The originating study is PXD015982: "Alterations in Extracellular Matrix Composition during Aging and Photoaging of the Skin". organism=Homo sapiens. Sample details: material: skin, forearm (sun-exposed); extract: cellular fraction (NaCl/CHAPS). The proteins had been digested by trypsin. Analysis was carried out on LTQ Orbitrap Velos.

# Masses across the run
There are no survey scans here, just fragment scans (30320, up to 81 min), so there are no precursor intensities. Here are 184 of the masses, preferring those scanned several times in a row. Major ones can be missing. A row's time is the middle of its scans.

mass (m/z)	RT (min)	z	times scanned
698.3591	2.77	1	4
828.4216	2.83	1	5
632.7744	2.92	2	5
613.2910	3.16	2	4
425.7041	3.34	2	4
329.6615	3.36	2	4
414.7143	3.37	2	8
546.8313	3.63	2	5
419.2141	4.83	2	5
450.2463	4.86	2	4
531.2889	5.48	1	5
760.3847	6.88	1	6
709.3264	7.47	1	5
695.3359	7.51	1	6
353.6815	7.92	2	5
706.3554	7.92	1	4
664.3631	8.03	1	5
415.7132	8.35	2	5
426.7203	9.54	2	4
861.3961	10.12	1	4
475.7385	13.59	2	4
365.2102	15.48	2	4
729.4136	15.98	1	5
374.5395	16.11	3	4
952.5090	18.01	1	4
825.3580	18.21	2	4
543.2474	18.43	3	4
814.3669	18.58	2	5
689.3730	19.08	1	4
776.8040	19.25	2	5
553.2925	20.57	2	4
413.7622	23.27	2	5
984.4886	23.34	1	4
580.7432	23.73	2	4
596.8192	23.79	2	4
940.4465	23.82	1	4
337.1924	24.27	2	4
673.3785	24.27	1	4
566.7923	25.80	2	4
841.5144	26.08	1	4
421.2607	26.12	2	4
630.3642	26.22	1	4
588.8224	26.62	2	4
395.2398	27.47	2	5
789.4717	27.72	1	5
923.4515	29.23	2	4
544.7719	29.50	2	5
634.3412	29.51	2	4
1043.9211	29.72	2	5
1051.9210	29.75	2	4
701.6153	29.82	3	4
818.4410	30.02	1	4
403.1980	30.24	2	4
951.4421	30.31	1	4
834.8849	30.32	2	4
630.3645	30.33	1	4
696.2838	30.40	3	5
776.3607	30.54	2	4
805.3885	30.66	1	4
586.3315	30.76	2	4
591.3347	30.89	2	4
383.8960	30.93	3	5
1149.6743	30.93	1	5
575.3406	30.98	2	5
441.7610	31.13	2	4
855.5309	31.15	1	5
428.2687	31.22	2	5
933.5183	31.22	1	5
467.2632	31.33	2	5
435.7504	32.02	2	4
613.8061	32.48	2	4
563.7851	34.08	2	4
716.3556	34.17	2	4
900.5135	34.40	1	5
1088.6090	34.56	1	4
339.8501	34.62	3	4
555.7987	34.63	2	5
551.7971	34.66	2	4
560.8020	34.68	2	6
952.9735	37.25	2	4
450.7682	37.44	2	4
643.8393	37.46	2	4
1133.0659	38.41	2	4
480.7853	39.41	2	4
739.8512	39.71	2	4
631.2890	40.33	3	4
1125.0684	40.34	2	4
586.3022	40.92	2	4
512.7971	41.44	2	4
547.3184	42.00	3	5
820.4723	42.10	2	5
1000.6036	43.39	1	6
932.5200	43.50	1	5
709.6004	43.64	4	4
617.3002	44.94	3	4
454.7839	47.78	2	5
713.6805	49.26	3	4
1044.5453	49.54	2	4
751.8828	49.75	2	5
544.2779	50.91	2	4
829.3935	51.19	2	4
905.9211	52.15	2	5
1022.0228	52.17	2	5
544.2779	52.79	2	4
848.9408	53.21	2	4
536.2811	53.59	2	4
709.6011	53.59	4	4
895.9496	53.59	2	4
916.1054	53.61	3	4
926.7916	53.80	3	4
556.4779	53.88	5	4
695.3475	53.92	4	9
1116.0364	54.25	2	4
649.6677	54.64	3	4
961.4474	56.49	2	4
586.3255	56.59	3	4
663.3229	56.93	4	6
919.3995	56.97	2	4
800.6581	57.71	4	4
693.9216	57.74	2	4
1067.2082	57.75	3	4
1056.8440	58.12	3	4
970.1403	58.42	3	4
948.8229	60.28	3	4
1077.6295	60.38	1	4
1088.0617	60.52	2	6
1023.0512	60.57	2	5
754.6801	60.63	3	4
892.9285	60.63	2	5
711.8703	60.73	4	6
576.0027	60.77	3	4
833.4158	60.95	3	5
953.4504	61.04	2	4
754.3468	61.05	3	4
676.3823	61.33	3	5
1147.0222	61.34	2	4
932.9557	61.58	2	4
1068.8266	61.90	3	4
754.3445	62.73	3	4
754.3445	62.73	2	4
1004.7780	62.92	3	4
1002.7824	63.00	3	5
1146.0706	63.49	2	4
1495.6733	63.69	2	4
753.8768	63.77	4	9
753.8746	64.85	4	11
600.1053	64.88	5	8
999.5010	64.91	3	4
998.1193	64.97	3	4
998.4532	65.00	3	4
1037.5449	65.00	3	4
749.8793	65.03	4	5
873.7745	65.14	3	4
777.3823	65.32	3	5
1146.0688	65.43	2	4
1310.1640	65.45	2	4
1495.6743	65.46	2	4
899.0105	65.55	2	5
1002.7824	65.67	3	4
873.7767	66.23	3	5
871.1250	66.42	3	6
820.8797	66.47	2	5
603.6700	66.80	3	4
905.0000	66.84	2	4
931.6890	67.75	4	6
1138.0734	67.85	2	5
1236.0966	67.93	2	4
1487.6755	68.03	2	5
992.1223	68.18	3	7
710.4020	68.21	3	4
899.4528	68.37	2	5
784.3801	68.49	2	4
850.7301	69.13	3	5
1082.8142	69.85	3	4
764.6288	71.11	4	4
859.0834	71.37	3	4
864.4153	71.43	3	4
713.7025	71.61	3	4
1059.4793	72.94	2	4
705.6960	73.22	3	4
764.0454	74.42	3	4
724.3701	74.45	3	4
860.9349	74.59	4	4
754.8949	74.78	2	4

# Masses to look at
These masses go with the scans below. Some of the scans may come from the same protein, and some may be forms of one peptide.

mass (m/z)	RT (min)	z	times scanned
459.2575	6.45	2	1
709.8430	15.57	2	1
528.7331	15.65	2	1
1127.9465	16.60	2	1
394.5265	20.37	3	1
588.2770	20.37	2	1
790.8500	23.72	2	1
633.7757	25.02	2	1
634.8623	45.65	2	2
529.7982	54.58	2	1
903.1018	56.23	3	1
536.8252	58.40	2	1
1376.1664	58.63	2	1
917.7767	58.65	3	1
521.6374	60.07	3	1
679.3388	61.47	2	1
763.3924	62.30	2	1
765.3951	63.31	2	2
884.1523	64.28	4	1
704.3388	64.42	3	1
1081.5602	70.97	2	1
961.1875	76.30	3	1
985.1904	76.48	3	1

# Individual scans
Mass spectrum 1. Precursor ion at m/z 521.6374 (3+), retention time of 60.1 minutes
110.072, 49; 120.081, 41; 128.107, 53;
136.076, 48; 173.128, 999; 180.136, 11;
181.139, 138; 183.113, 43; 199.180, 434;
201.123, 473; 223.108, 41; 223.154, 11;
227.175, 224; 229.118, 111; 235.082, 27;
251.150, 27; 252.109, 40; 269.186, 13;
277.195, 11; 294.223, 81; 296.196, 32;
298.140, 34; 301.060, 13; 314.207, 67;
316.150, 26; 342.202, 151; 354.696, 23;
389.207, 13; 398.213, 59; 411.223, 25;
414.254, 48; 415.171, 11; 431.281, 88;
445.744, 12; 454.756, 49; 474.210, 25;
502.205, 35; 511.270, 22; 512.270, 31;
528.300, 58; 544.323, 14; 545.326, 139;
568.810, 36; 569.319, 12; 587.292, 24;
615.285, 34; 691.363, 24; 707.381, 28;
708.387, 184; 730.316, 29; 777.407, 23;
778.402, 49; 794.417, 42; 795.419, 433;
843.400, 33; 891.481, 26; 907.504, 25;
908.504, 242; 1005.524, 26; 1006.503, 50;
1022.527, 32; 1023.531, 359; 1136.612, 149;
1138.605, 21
Labelled peaks: 181.139 = y1, 294.223 = y2, 431.281 = y3, 545.326 = y4, 708.387 = y5, 354.696 = y5^2+, 795.419 = y6, 398.213 = y6^2+, 908.504 = y7, 454.756 = y7^2+, 1023.531 = y8, 512.270 = y8^2+, 1136.612 = y9, 568.810 = y9^2+, 201.123 = b2, 314.207 = b3, 277.195 = y2-NH3, 414.254 = y3-NH3, 528.300 = y4-NH3, 691.363 = y5-NH3, 777.407 = y6-H2O, 389.207 = y6-H2O^2+, 891.481 = y7-NH3, 1005.524 = y8-H2O, 1006.503 = y8-NH3, 183.113 = b2-H2O, 296.196 = b3-H2O, 173.128 = a2, 199.180 = internal LI-CO, 223.154 = internal HL-CO, 227.175 = internal LI, 229.118 = internal LD, 251.150 = internal HL, 252.109 = internal NH, 298.140 = internal DLS-H2O, 316.150 = internal DLS, 342.202 = internal LLD, 415.171 = internal YNH, 502.205 = internal SYNH, 110.072 = imm H, 136.076 = imm Y
Leading candidate: SLILLDLSYNHLR[+6.0201] [confident, 99%]
From: Fibromodulin (FMOD, Q06828)

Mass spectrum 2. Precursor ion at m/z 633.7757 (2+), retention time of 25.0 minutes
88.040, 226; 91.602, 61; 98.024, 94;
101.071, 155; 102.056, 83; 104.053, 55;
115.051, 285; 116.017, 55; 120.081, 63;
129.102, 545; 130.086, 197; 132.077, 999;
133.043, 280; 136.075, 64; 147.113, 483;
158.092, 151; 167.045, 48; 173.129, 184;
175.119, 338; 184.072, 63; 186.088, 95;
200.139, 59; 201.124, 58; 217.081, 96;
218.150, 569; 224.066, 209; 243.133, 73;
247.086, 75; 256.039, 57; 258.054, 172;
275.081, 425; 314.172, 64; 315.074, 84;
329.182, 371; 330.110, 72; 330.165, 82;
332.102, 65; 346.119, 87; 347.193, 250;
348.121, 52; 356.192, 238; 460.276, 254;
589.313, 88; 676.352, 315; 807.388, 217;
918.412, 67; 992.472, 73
Labelled peaks: 147.113 = y1, 218.150 = y2, 347.193 = y3, 460.276 = y4, 589.313 = y5, 676.352 = y6, 807.388 = y7, 992.472 = y9, 275.081 = b2, 332.102 = b3, 129.102 = y1-H2O, 130.086 = y1-NH3, 200.139 = y2-H2O, 201.124 = y2-NH3, 329.182 = y3-H2O, 330.165 = y3-NH3, 258.054 = b2-NH3, 315.074 = b3-NH3, 247.086 = a2, 158.092 = internal GQ-CO, 186.088 = internal GQ, 217.081 = internal SE, 243.133 = internal EI, 314.172 = internal IEA, 330.110 = internal MSE-H2O, 346.119 = internal C[+57.0215]GQ, 348.121 = internal MSE, 101.071 = imm Q, 102.056 = imm E, 104.053 = imm M, 133.043 = imm C(cam)
Leading candidate: NC[+57.0215]GQMSEIEAK [confident, 99%]
From: Talin-1 (TLN1, Q9Y490)

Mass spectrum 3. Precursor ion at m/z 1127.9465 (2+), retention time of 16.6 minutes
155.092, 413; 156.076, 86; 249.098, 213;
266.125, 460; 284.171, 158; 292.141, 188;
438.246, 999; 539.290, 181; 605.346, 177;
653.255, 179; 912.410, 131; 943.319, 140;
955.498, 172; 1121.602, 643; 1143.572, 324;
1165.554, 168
Labelled peaks: 284.171 = y2, 438.246 = y4, 539.290 = y5, 912.410 = y8, 266.125 = b2, 653.255 = b5, 249.098 = b2-NH3, 292.141 = internal PGH
Leading candidate: HQEEESETEEDEEDTPGHK [fairly confident, 90%]
From: Filaggrin-2 (FLG2, Q5D862)

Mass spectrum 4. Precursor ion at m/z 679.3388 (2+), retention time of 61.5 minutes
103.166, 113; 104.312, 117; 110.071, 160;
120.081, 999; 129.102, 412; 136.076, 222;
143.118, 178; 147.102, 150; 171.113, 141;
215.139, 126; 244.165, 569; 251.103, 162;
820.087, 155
Labelled peaks: 244.165 = y2, 129.102 = y1-H2O
Leading candidate: KDQDSRSAPEPK [tentative, 60%]
From: Eukaryotic translation initiation factor 4B (EIF4B, P23588), if the peptide is right

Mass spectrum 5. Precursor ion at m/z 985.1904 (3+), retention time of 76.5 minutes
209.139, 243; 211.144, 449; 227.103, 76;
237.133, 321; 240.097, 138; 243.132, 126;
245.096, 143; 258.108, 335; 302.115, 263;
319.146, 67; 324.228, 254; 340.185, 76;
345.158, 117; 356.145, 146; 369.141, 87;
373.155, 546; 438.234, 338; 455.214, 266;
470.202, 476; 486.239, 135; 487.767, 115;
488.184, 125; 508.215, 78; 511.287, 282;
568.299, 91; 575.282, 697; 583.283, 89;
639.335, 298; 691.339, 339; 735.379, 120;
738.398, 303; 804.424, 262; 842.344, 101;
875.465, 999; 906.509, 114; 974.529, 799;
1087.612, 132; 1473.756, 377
Labelled peaks: 319.146 = y5^2+, 243.132 = b2, 804.424 = b7, 875.465 = b8, 974.529 = b9, 1087.612 = b10, 568.299 = b5-H2O, 639.335 = b6-H2O
Leading candidate: EITLEAFAVIVTQM[+15.9949]LALSLGISYDDPK [tentative, 60%]
From: Disintegrin and metalloproteinase domain-containing protein 32 (ADAM32, Q8TC27), if the peptide is right

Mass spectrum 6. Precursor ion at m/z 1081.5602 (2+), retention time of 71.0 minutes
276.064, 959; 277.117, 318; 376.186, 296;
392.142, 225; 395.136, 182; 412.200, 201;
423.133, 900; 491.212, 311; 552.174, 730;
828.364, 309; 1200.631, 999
Labelled peaks: 1200.631 = y10, 276.064 = b2, 423.133 = b3, 552.174 = b4, 395.136 = a3, 277.117 = internal FE, 376.186 = internal FEV, 392.142 = internal DFE, 412.200 = internal PWQ, 491.212 = internal DFEV
Leading candidate: C[+57.0215]DFEVLVVPWQNSSQLLK [tentative, 60%]
From: Cystatin-M (CST6, Q15828), if the peptide is right

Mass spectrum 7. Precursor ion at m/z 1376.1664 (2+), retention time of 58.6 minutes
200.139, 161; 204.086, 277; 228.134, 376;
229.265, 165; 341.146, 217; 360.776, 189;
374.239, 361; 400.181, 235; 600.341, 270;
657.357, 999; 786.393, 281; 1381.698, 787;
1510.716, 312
Labelled peaks: 374.239 = y4, 600.341 = y6, 657.357 = y7, 786.393 = y8, 1381.698 = y14, 1510.716 = y15, 400.181 = b4, 200.139 = internal IN-CO, 228.134 = internal IN, 341.146 = internal GPEG
Leading candidate: GDINIEGPSMNIEGPDLNVEGPEGGLK [fairly confident, 90%]
From: Neuroblast differentiation-associated protein AHNAK (AHNAK, Q09666)

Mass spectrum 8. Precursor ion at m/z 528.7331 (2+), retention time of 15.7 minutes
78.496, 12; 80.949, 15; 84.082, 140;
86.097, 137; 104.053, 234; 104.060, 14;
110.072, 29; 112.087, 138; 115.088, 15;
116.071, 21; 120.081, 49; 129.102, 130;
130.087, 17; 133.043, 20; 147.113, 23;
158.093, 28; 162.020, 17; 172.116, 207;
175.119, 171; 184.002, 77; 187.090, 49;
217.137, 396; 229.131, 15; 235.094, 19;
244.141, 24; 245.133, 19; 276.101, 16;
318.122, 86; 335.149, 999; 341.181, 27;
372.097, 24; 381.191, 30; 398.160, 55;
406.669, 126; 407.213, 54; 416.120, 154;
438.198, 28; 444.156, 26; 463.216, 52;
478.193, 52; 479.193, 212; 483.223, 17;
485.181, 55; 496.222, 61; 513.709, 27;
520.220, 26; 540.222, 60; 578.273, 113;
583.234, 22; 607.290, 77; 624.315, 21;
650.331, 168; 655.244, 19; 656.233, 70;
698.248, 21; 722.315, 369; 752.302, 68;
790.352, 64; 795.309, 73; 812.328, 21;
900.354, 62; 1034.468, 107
Labelled peaks: 175.119 = y1, 335.149 = y2, 578.273 = y4, 812.328 = y6, 406.669 = y6^2+, 463.216 = y7^2+, 245.133 = b2, 479.193 = b4, 607.290 = b5, 722.315 = b6, 158.093 = y1-NH3, 318.122 = y2-NH3, 698.248 = y5-NH3, 795.309 = y6-NH3, 398.160 = y6-NH3^2+, 217.137 = a2, 520.220 = precursor-NH3^2+, 478.193 = internal PD[+21.9819]KD, 84.082 = imm K-NH3, 86.097 = imm L/I, 104.053 = imm M, 112.087 = imm R-NH3, 133.043 = imm C(cam)
Leading candidate: MLPDKDC[+57.0215]R and a sodium ion in place of a proton (+21.982 Da), position not fixed by the fragments [fairly confident, 90%]
From: Cofilin-1 (CFL1, P23528)

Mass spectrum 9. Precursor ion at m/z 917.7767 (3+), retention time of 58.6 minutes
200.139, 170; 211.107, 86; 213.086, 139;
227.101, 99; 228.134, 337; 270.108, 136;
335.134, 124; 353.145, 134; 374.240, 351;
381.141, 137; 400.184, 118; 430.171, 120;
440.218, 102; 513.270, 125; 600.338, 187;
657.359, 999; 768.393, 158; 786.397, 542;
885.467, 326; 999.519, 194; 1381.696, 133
Same neutral mass as scan 7, at another charge and at about the same time. Shared peaks include scan 7's b4, y4, y6, y7, y8 and y14.
Labelled peaks: 374.240 = y4, 600.338 = y6, 657.359 = y7, 786.397 = y8, 885.467 = y9, 999.519 = y10, 1381.696 = y14, 400.184 = b4, 513.270 = b5, 768.393 = y8-H2O, 200.139 = internal IN-CO, 213.086 = internal PD, 227.101 = internal PE, 228.134 = internal IN, 270.108 = internal GPD, 440.218 = internal PDLN
Leading candidate: GDINIEGPSMNIEGPDLNVEGPEGGLK [fairly confident, 90%]
From: Neuroblast differentiation-associated protein AHNAK (AHNAK, Q09666)

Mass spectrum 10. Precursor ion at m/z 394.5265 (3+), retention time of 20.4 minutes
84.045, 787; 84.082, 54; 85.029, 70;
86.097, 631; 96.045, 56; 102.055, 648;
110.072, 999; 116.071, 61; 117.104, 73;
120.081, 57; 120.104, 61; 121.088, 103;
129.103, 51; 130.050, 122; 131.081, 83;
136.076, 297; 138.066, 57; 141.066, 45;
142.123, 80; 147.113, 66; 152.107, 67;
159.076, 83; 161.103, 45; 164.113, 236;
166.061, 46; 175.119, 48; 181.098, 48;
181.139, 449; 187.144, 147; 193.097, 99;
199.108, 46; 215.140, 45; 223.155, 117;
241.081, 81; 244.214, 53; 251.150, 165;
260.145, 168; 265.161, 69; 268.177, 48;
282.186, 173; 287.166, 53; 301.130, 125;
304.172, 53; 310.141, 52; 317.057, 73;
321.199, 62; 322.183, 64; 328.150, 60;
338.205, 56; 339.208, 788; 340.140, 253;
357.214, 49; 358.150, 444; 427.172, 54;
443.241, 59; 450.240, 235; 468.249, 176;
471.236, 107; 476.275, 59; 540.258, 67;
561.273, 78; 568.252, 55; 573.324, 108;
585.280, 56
Labelled peaks: 181.139 = y1, 282.186 = y2, 339.208 = y3, 468.249 = y4, 358.150 = b3, 471.236 = b4, 585.280 = b5, 164.113 = y1-NH3, 265.161 = y2-NH3, 321.199 = y3-H2O, 322.183 = y3-NH3, 161.103 = y3-H2O^2+, 450.240 = y4-H2O, 340.140 = b3-H2O, 568.252 = b5-NH3, 193.097 = a2, 443.241 = a4, 131.081 = internal GT-CO, 141.066 = internal GT-H2O, 159.076 = internal GT, 223.155 = internal HL-CO, 251.150 = internal HL, 301.130 = internal YH, 84.045 = imm E-H2O, 86.097 = imm L/I, 102.055 = imm E, 110.072 = imm H, 136.076 = imm Y
Leading candidate: GYHLNEEGTR[+6.0201] [confident, 99%]
From: Fibulin-1 (FBLN1, P23142)

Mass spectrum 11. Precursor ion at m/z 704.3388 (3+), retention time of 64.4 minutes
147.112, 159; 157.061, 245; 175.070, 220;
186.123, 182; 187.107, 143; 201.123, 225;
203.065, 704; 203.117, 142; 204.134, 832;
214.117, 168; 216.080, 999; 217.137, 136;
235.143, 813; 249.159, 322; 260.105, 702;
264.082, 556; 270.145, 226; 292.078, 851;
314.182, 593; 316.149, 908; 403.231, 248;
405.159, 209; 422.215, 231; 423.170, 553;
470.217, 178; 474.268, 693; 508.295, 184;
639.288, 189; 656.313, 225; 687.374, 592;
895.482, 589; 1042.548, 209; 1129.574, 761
Labelled peaks: 147.112 = y1, 204.134 = y2, 403.231 = y4, 474.268 = y5, 687.374 = y7, 895.482 = y9, 1042.548 = y10, 1129.574 = y11, 203.065 = b2, 316.149 = b3, 186.123 = y2-H2O, 187.107 = y2-NH3, 314.182 = y3-H2O, 175.070 = a2, 201.123 = internal IS, 214.117 = internal NV, 260.105 = internal VC[+57.0215], 264.082 = internal C[+57.0215]M-CO, 292.078 = internal C[+57.0215]M, 405.159 = internal C[+57.0215]MI, 422.215 = internal AHNV, 423.170 = internal YVC[+57.0215], 470.217 = internal FAHN
Leading candidate: SDIYVC[+57.0215]MISFAHNVAAQGK [confident, 99%]
From: Rab GDP dissociation inhibitor beta (GDI2, P50395)

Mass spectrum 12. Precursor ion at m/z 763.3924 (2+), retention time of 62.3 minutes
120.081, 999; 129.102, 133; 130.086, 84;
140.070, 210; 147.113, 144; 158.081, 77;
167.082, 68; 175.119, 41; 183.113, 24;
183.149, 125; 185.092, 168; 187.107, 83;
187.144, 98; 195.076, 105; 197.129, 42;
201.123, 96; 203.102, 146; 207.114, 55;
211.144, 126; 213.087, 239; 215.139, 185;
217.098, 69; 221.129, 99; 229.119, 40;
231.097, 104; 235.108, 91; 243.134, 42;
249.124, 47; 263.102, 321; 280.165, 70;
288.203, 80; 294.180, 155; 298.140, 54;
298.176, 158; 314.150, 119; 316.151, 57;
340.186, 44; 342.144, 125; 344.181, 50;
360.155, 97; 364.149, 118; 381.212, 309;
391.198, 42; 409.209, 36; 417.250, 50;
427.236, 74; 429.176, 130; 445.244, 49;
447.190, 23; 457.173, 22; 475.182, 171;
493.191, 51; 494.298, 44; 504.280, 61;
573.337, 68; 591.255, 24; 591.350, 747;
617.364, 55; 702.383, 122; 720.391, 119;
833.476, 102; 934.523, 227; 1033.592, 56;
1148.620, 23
Labelled peaks: 147.113 = y1, 294.180 = y2, 381.212 = y3, 494.298 = y4, 591.350 = y5, 720.391 = y6, 833.476 = y7, 934.523 = y8, 1033.592 = y9, 1148.620 = y10, 231.097 = b2, 493.191 = b4, 129.102 = y1-H2O, 130.086 = y1-NH3, 573.337 = y5-H2O, 702.383 = y6-H2O, 213.087 = b2-H2O, 360.155 = b3-H2O, 475.182 = b4-H2O, 203.102 = a2, 183.113 = internal VT-H2O, 183.149 = internal PL-CO, 187.144 = internal TL-CO, 197.129 = internal TL-H2O, 201.123 = internal VT, 207.114 = internal SF-CO, 211.144 = internal PL, 215.139 = internal TL, 217.098 = internal SF-H2O, 221.129 = internal TF-CO, 235.108 = internal SF, 243.134 = internal LE, 249.124 = internal TF, 263.102 = internal FD, 280.165 = internal PLS-H2O, 298.140 = internal DVT-H2O, 298.176 = internal PLS, 316.151 = internal DVT, 340.186 = internal LEP, 344.181 = internal TLE, 364.149 = internal TFD, 445.244 = internal PLSF, 120.081 = imm F
Leading candidate: ETFDVTLEPLSFK [confident, 99%]
From: Coagulation factor XIII A chain (F13A1, P00488)

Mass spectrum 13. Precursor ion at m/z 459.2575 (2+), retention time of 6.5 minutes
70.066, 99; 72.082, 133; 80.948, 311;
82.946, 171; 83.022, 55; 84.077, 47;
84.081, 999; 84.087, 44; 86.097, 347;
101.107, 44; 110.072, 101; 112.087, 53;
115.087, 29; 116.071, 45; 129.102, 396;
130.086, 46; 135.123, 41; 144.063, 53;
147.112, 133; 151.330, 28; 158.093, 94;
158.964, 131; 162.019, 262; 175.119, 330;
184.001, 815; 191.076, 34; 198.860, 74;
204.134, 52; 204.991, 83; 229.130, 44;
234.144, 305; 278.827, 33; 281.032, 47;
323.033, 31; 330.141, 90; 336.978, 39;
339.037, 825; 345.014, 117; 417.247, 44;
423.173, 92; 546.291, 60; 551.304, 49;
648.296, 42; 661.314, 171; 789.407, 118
Labelled peaks: 175.119 = y1, 417.247 = y3, 546.291 = y4, 661.314 = y5, 789.407 = y6, 158.093 = y1-NH3, 101.107 = a1, 84.081 = imm K-NH3, 86.097 = imm L/I, 112.087 = imm R-NH3
Leading candidate: KKDELER [fairly confident, 95%]
From: Small ribosomal subunit protein uS7 (RPS5, P46782)

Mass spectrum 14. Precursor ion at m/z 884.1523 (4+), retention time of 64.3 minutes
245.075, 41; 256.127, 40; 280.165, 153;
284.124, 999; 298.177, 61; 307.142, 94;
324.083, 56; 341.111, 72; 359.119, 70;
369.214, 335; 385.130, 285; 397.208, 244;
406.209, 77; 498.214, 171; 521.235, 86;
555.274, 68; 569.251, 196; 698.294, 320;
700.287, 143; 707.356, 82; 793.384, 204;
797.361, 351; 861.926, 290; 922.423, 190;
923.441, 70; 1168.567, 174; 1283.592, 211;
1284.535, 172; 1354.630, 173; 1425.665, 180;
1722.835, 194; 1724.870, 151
Labelled peaks: 307.142 = y2, 406.209 = y3, 521.235 = y4, 793.384 = y6, 922.423 = y7, 1168.567 = y9, 1283.592 = y10, 1354.630 = y11, 1425.665 = y12, 1722.835 = y15, 861.926 = y15^2+, 385.130 = b3, 498.214 = b4, 569.251 = b5, 698.294 = b6, 797.361 = b7, 1284.535 = b11, 245.075 = internal DE, 280.165 = internal LPS-H2O, 284.124 = internal PAD, 298.177 = internal LPS, 341.111 = internal END-H2O, 359.119 = internal END, 369.214 = internal PSLA, 397.208 = internal PADL, 555.274 = internal PSLAAD
Leading candidate: SHC[+57.0215]IAEVENDEMPADLPSLAADFVESK[+57.0215]DVC[+57.0215]K [leaning, 70%]
From: Albumin (ALB, P02768), if the peptide is right

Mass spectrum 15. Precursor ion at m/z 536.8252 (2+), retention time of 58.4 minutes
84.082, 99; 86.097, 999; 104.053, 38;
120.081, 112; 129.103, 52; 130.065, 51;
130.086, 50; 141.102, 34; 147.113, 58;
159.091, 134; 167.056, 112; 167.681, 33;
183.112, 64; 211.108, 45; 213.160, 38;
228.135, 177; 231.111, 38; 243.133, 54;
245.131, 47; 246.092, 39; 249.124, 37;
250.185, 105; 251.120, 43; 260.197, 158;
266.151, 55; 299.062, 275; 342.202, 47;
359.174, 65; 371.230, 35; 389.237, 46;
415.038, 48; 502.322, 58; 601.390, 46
Labelled peaks: 147.113 = y1, 260.197 = y2, 389.237 = y3, 502.322 = y4, 601.390 = y5, 228.135 = b2, 359.174 = b3, 129.103 = y1-H2O, 130.086 = y1-NH3, 371.230 = y3-H2O, 211.108 = b2-NH3, 213.160 = internal LV, 243.133 = internal IE, 245.131 = internal ML, 246.092 = internal NM, 342.202 = internal VIE, 84.082 = imm K-NH3, 86.097 = imm L/I, 104.053 = imm M
Leading candidate: INMLVIELK [confident, 99%]
From: Cytoplasmic dynein 1 heavy chain 1 (DYNC1H1, Q14204)

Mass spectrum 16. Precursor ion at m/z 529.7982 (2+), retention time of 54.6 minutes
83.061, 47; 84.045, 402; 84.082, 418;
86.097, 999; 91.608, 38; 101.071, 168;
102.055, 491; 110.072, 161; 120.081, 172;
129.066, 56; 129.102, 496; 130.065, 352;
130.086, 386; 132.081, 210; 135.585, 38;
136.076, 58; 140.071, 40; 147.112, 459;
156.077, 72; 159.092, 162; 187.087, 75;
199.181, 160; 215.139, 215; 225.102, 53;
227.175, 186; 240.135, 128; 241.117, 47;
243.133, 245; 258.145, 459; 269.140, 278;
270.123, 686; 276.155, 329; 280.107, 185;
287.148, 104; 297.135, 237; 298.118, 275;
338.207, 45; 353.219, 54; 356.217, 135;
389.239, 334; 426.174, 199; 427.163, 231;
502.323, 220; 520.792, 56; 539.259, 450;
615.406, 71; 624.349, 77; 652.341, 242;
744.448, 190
Labelled peaks: 147.112 = y1, 276.155 = y2, 389.239 = y3, 502.323 = y4, 615.406 = y5, 744.448 = y6, 129.102 = y1-H2O, 130.086 = y1-NH3, 258.145 = y2-H2O, 297.135 = b2-H2O, 298.118 = b2-NH3, 426.174 = b3-H2O, 427.163 = b3-NH3, 539.259 = b4-H2O, 652.341 = b5-H2O, 101.071 = a1, 287.148 = a2, 520.792 = precursor-H2O^2+, 199.181 = internal LL-CO, 215.139 = internal EL-CO, 227.175 = internal LL, 243.133 = internal EL, 338.207 = internal ELL-H2O, 356.217 = internal ELL, 84.045 = imm E-H2O, 84.082 = imm K-NH3, 86.097 = imm L/I, 102.055 = imm E, 159.092 = imm W
Leading candidate: QWELLLEK [confident, 99%]
From: Spectrin alpha chain, non-erythrocytic 1 (SPTAN1, Q13813)

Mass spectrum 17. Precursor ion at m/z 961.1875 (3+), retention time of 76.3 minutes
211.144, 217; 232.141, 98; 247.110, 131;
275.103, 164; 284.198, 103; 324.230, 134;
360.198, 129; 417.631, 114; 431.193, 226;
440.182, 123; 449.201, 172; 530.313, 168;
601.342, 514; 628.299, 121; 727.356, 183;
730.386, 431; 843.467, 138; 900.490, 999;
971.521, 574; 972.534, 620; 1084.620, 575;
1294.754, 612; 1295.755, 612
Labelled peaks: 232.141 = y2, 360.198 = y3, 530.313 = y5, 601.342 = y6, 730.386 = y7, 843.467 = y8, 900.490 = y9, 971.521 = y10, 1084.620 = y11, 1294.754 = y13, 449.201 = b4, 275.103 = b2-H2O, 431.193 = b4-H2O, 211.144 = internal PL, 284.198 = internal VLA, 324.230 = internal PLL, 1295.755 = y13 M+1
Leading candidate: EYGVVLAPDGSTVAVEPLLAGLEAGLQGR [fairly confident, 90%]
From: N-acetylmuramoyl-L-alanine amidase (PGLYRP2, Q96PD5)

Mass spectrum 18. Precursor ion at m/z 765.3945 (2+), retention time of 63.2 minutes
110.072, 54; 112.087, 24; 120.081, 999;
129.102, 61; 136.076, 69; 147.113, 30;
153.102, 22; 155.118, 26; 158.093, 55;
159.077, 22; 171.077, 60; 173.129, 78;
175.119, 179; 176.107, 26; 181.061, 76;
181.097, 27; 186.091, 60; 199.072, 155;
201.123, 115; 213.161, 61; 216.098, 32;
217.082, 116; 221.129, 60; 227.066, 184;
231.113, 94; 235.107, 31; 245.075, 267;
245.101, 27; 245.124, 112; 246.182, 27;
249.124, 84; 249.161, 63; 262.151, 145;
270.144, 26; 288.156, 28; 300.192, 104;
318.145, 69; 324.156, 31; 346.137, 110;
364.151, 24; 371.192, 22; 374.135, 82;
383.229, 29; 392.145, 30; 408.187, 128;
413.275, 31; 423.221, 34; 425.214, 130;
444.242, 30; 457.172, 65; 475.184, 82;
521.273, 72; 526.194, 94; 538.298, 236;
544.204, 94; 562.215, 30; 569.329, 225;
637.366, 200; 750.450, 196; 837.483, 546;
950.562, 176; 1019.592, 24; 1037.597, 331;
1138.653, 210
Labelled peaks: 175.119 = y1, 262.151 = y2, 425.214 = y3, 538.298 = y4, 637.366 = y5, 750.450 = y6, 837.483 = y7, 950.562 = y8, 1037.597 = y9, 1138.653 = y10, 245.075 = b2, 392.145 = b3, 158.093 = y1-NH3, 245.124 = y2-NH3, 408.187 = y3-NH3, 521.273 = y4-NH3, 1019.592 = y9-H2O, 227.066 = b2-H2O, 374.135 = b3-H2O, 475.184 = b4-H2O, 562.215 = b5-H2O, 217.082 = a2, 364.151 = a3, 173.129 = internal SL-CO, 201.123 = internal SL, 213.161 = internal LV, 221.129 = internal FT-CO, 231.113 = internal FT-H2O, 249.124 = internal FT, 270.144 = internal SLS-H2O, 288.156 = internal SLS, 300.192 = internal SLV, 413.275 = internal LSLV, 112.087 = imm R-NH3, 120.081 = imm F, 136.076 = imm Y
Leading candidate: EDFTSLSLVLYSR [confident, 99%]
From: Vitamin D-binding protein (GC, P02774)

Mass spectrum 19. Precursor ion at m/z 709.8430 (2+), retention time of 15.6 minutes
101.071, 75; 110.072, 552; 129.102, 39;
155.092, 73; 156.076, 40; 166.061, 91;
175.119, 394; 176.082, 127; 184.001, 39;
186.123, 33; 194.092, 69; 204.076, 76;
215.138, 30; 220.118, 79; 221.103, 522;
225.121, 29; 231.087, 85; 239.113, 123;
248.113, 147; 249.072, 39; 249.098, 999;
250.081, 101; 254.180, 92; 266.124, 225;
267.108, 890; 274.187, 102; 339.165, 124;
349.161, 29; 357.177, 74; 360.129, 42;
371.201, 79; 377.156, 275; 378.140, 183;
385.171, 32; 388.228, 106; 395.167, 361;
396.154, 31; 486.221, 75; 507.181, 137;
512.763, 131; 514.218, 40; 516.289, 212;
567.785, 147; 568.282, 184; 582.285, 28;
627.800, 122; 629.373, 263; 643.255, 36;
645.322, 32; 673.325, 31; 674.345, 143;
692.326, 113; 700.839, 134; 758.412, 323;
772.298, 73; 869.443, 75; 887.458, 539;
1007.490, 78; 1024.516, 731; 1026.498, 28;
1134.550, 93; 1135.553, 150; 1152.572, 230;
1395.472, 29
Labelled peaks: 175.119 = y1, 274.187 = y2, 388.228 = y3, 516.289 = y4, 629.373 = y5, 758.412 = y6, 887.458 = y7, 1024.516 = y8, 512.763 = y8^2+, 1152.572 = y9, 645.322 = y10^2+, 267.108 = b2, 395.167 = b3, 371.201 = y3-NH3, 869.443 = y7-H2O, 1007.490 = y8-NH3, 1135.553 = y9-NH3, 567.785 = y9-H2O^2+, 568.282 = y9-NH3^2+, 249.098 = b2-H2O, 377.156 = b3-H2O, 378.140 = b3-NH3, 514.218 = b4-H2O, 643.255 = b5-H2O, 772.298 = b6-H2O, 239.113 = a2, 700.839 = precursor-H2O^2+, 266.124 = internal HQ, 396.154 = internal HEE, 101.071 = imm Q, 110.072 = imm H
Leading candidate: EHQHEEIQNVR [confident, 99%]
From: Atlastin-3 (ATL3, Q6DD88)

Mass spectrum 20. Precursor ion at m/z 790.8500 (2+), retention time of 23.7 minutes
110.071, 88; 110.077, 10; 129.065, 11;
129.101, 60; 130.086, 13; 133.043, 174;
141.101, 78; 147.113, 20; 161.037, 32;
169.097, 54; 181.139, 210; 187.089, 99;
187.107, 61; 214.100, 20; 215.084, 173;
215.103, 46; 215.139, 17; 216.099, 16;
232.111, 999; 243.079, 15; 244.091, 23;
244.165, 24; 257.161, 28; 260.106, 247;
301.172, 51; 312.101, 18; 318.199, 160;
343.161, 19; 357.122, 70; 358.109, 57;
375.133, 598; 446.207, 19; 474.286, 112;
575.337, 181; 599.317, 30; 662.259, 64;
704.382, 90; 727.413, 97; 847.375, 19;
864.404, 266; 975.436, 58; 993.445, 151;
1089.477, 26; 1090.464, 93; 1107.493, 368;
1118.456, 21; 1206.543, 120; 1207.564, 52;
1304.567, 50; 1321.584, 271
Labelled peaks: 181.139 = y1, 318.199 = y2, 474.286 = y4, 575.337 = y5, 704.382 = y6, 864.404 = y7, 993.445 = y8, 1107.493 = y9, 1206.543 = y10, 1321.584 = y11, 260.106 = b2, 375.133 = b3, 301.172 = y2-NH3, 847.375 = y7-NH3, 975.436 = y8-H2O, 1089.477 = y9-H2O, 1090.464 = y9-NH3, 1304.567 = y11-NH3, 357.122 = b3-H2O, 133.043 = a1, 232.111 = a2, 187.107 = internal VD-CO, 215.103 = internal VD, 216.099 = internal NE-CO, 244.091 = internal NE, 343.161 = internal VNE, 110.071 = imm H
Leading candidate: C[+57.0215]VDVNEC[+57.0215]ETGVHR[+6.0201] [confident, 99%]
From: Fibulin-2 (FBLN2, P98095)

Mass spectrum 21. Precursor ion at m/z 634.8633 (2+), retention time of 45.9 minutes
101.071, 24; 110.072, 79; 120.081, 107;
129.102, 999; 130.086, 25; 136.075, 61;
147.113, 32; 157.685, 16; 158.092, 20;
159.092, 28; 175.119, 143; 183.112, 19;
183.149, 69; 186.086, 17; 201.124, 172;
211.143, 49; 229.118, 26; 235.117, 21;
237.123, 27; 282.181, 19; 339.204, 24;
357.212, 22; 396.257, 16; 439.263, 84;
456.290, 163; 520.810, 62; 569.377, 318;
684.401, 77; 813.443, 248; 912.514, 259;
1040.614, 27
Labelled peaks: 175.119 = y1, 569.377 = y5, 684.401 = y6, 912.514 = y8, 1040.614 = y9, 520.810 = y9^2+, 229.118 = b2, 357.212 = b3, 456.290 = b4, 813.443 = b7, 158.092 = y1-NH3, 339.204 = b3-H2O, 439.263 = b4-NH3, 201.124 = a2, 183.149 = internal IP-CO, 211.143 = internal IP, 282.181 = internal PLA
Leading candidate: DLKVEDIPLAR [confident, 99%]
From: Apolipoprotein B-100 (APOB, P04114)

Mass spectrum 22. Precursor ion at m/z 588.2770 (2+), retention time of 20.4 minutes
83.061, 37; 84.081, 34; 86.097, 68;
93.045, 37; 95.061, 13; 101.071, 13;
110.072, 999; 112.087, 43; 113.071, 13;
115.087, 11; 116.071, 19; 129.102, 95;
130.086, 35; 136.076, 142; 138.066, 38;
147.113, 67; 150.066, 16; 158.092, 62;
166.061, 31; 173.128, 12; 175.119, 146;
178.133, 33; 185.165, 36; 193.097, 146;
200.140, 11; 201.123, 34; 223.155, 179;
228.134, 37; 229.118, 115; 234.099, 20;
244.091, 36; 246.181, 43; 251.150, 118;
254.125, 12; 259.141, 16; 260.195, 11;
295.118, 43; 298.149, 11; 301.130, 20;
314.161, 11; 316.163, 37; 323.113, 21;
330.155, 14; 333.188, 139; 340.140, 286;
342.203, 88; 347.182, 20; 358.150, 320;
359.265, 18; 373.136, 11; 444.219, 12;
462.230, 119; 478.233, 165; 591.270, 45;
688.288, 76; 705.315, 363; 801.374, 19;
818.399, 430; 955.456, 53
Relative to scan 10, the neutral mass is about 6.02 Da lighter. Shared peaks include that scan's b3. Moved by the same mass: scan 10's y1 to 175.119, y3 to 333.188, y4 to 462.230.
Labelled peaks: 175.119 = y1, 333.188 = y3, 462.230 = y4, 591.270 = y5, 705.315 = y6, 818.399 = y7, 955.456 = y8, 478.233 = y8^2+, 358.150 = b3, 158.092 = y1-NH3, 259.141 = y2-NH3, 316.163 = y3-NH3, 444.219 = y4-H2O, 688.288 = y6-NH3, 801.374 = y7-NH3, 340.140 = b3-H2O, 193.097 = a2, 330.155 = a3, 200.140 = internal LN-CO, 223.155 = internal HL-CO, 228.134 = internal LN, 244.091 = internal NE, 251.150 = internal HL, 301.130 = internal YH, 373.136 = internal NEE, 86.097 = imm L/I, 110.072 = imm H, 112.087 = imm R-NH3, 136.076 = imm Y
Leading candidate: GYHLNEEGTR [confident, 99%]
From: Fibulin-1 (FBLN1, P23142)

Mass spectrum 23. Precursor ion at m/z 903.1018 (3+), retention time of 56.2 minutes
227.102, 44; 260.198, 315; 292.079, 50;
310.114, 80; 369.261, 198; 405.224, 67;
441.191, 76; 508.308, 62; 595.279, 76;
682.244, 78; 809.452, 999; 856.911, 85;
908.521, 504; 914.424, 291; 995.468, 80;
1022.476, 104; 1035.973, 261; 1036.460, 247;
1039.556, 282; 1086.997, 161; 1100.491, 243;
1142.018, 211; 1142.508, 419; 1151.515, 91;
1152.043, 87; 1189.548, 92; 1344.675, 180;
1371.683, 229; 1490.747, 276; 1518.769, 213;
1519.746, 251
Labelled peaks: 260.198 = y2, 508.308 = y4, 995.468 = y8, 1189.548 = y9, 595.279 = y9^2+, 369.261 = b3, 809.452 = b7, 405.224 = b7^2+, 908.521 = b8, 1039.556 = b9, 1371.683 = b12, 1518.769 = b13, 856.911 = b14^2+, 914.424 = b15^2+, 1035.973 = b17^2+, 1100.491 = b18^2+, 1142.018 = b19-H2O^2+, 1142.508 = b19-NH3^2+, 1490.747 = a13, 227.102 = internal PE, 292.079 = internal MC[+57.0215], 310.114 = internal H[+57.0215]D
Leading candidate: LVRPEVDVMC[+57.0215]TAFH[+57.0215]DNEETFLK [fairly confident, 90%]
From: Albumin (ALB, P02768)

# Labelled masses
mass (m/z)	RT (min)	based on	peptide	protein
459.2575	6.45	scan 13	KKDELER	RPS5
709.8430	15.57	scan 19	EHQHEEIQNVR	ATL3
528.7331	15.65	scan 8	MLPDKDC[+57.0215]R + a sodium ion in place of a proton (+21.982 Da) (site open)	CFL1
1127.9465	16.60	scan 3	HQEEESETEEDEEDTPGHK	FLG2
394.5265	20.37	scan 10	GYHLNEEGTR[+6.0201]	FBLN1
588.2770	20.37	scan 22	GYHLNEEGTR	FBLN1
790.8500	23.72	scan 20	C[+57.0215]VDVNEC[+57.0215]ETGVHR[+6.0201]	FBLN2
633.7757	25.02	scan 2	NC[+57.0215]GQMSEIEAK	TLN1
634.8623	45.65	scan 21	DLKVEDIPLAR	APOB
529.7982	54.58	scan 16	QWELLLEK	SPTAN1
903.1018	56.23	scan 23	LVRPEVDVMC[+57.0215]TAFH[+57.0215]DNEETFLK	ALB
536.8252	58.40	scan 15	INMLVIELK	DYNC1H1
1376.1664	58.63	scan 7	GDINIEGPSMNIEGPDLNVEGPEGGLK	AHNAK
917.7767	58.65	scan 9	GDINIEGPSMNIEGPDLNVEGPEGGLK	AHNAK
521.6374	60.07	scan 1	SLILLDLSYNHLR[+6.0201]	FMOD
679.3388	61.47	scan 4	KDQDSRSAPEPK (uncertain)	EIF4B, if the peptide is right
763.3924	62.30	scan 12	ETFDVTLEPLSFK	F13A1
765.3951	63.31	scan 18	EDFTSLSLVLYSR	GC
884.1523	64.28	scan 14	SHC[+57.0215]IAEVENDEMPADLPSLAADFVESK[+57.0215]DVC[+57.0215]K (uncertain)	ALB, if the peptide is right
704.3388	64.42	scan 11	SDIYVC[+57.0215]MISFAHNVAAQGK	GDI2
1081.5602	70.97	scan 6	C[+57.0215]DFEVLVVPWQNSSQLLK (uncertain)	CST6, if the peptide is right
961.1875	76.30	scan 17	EYGVVLAPDGSTVAVEPLLAGLEAGLQGR	PGLYRP2
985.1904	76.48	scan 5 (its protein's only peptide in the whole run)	EITLEAFAVIVTQM[+15.9949]LALSLGISYDDPK (uncertain)	ADAM32, if the peptide is right (rests on one peptide)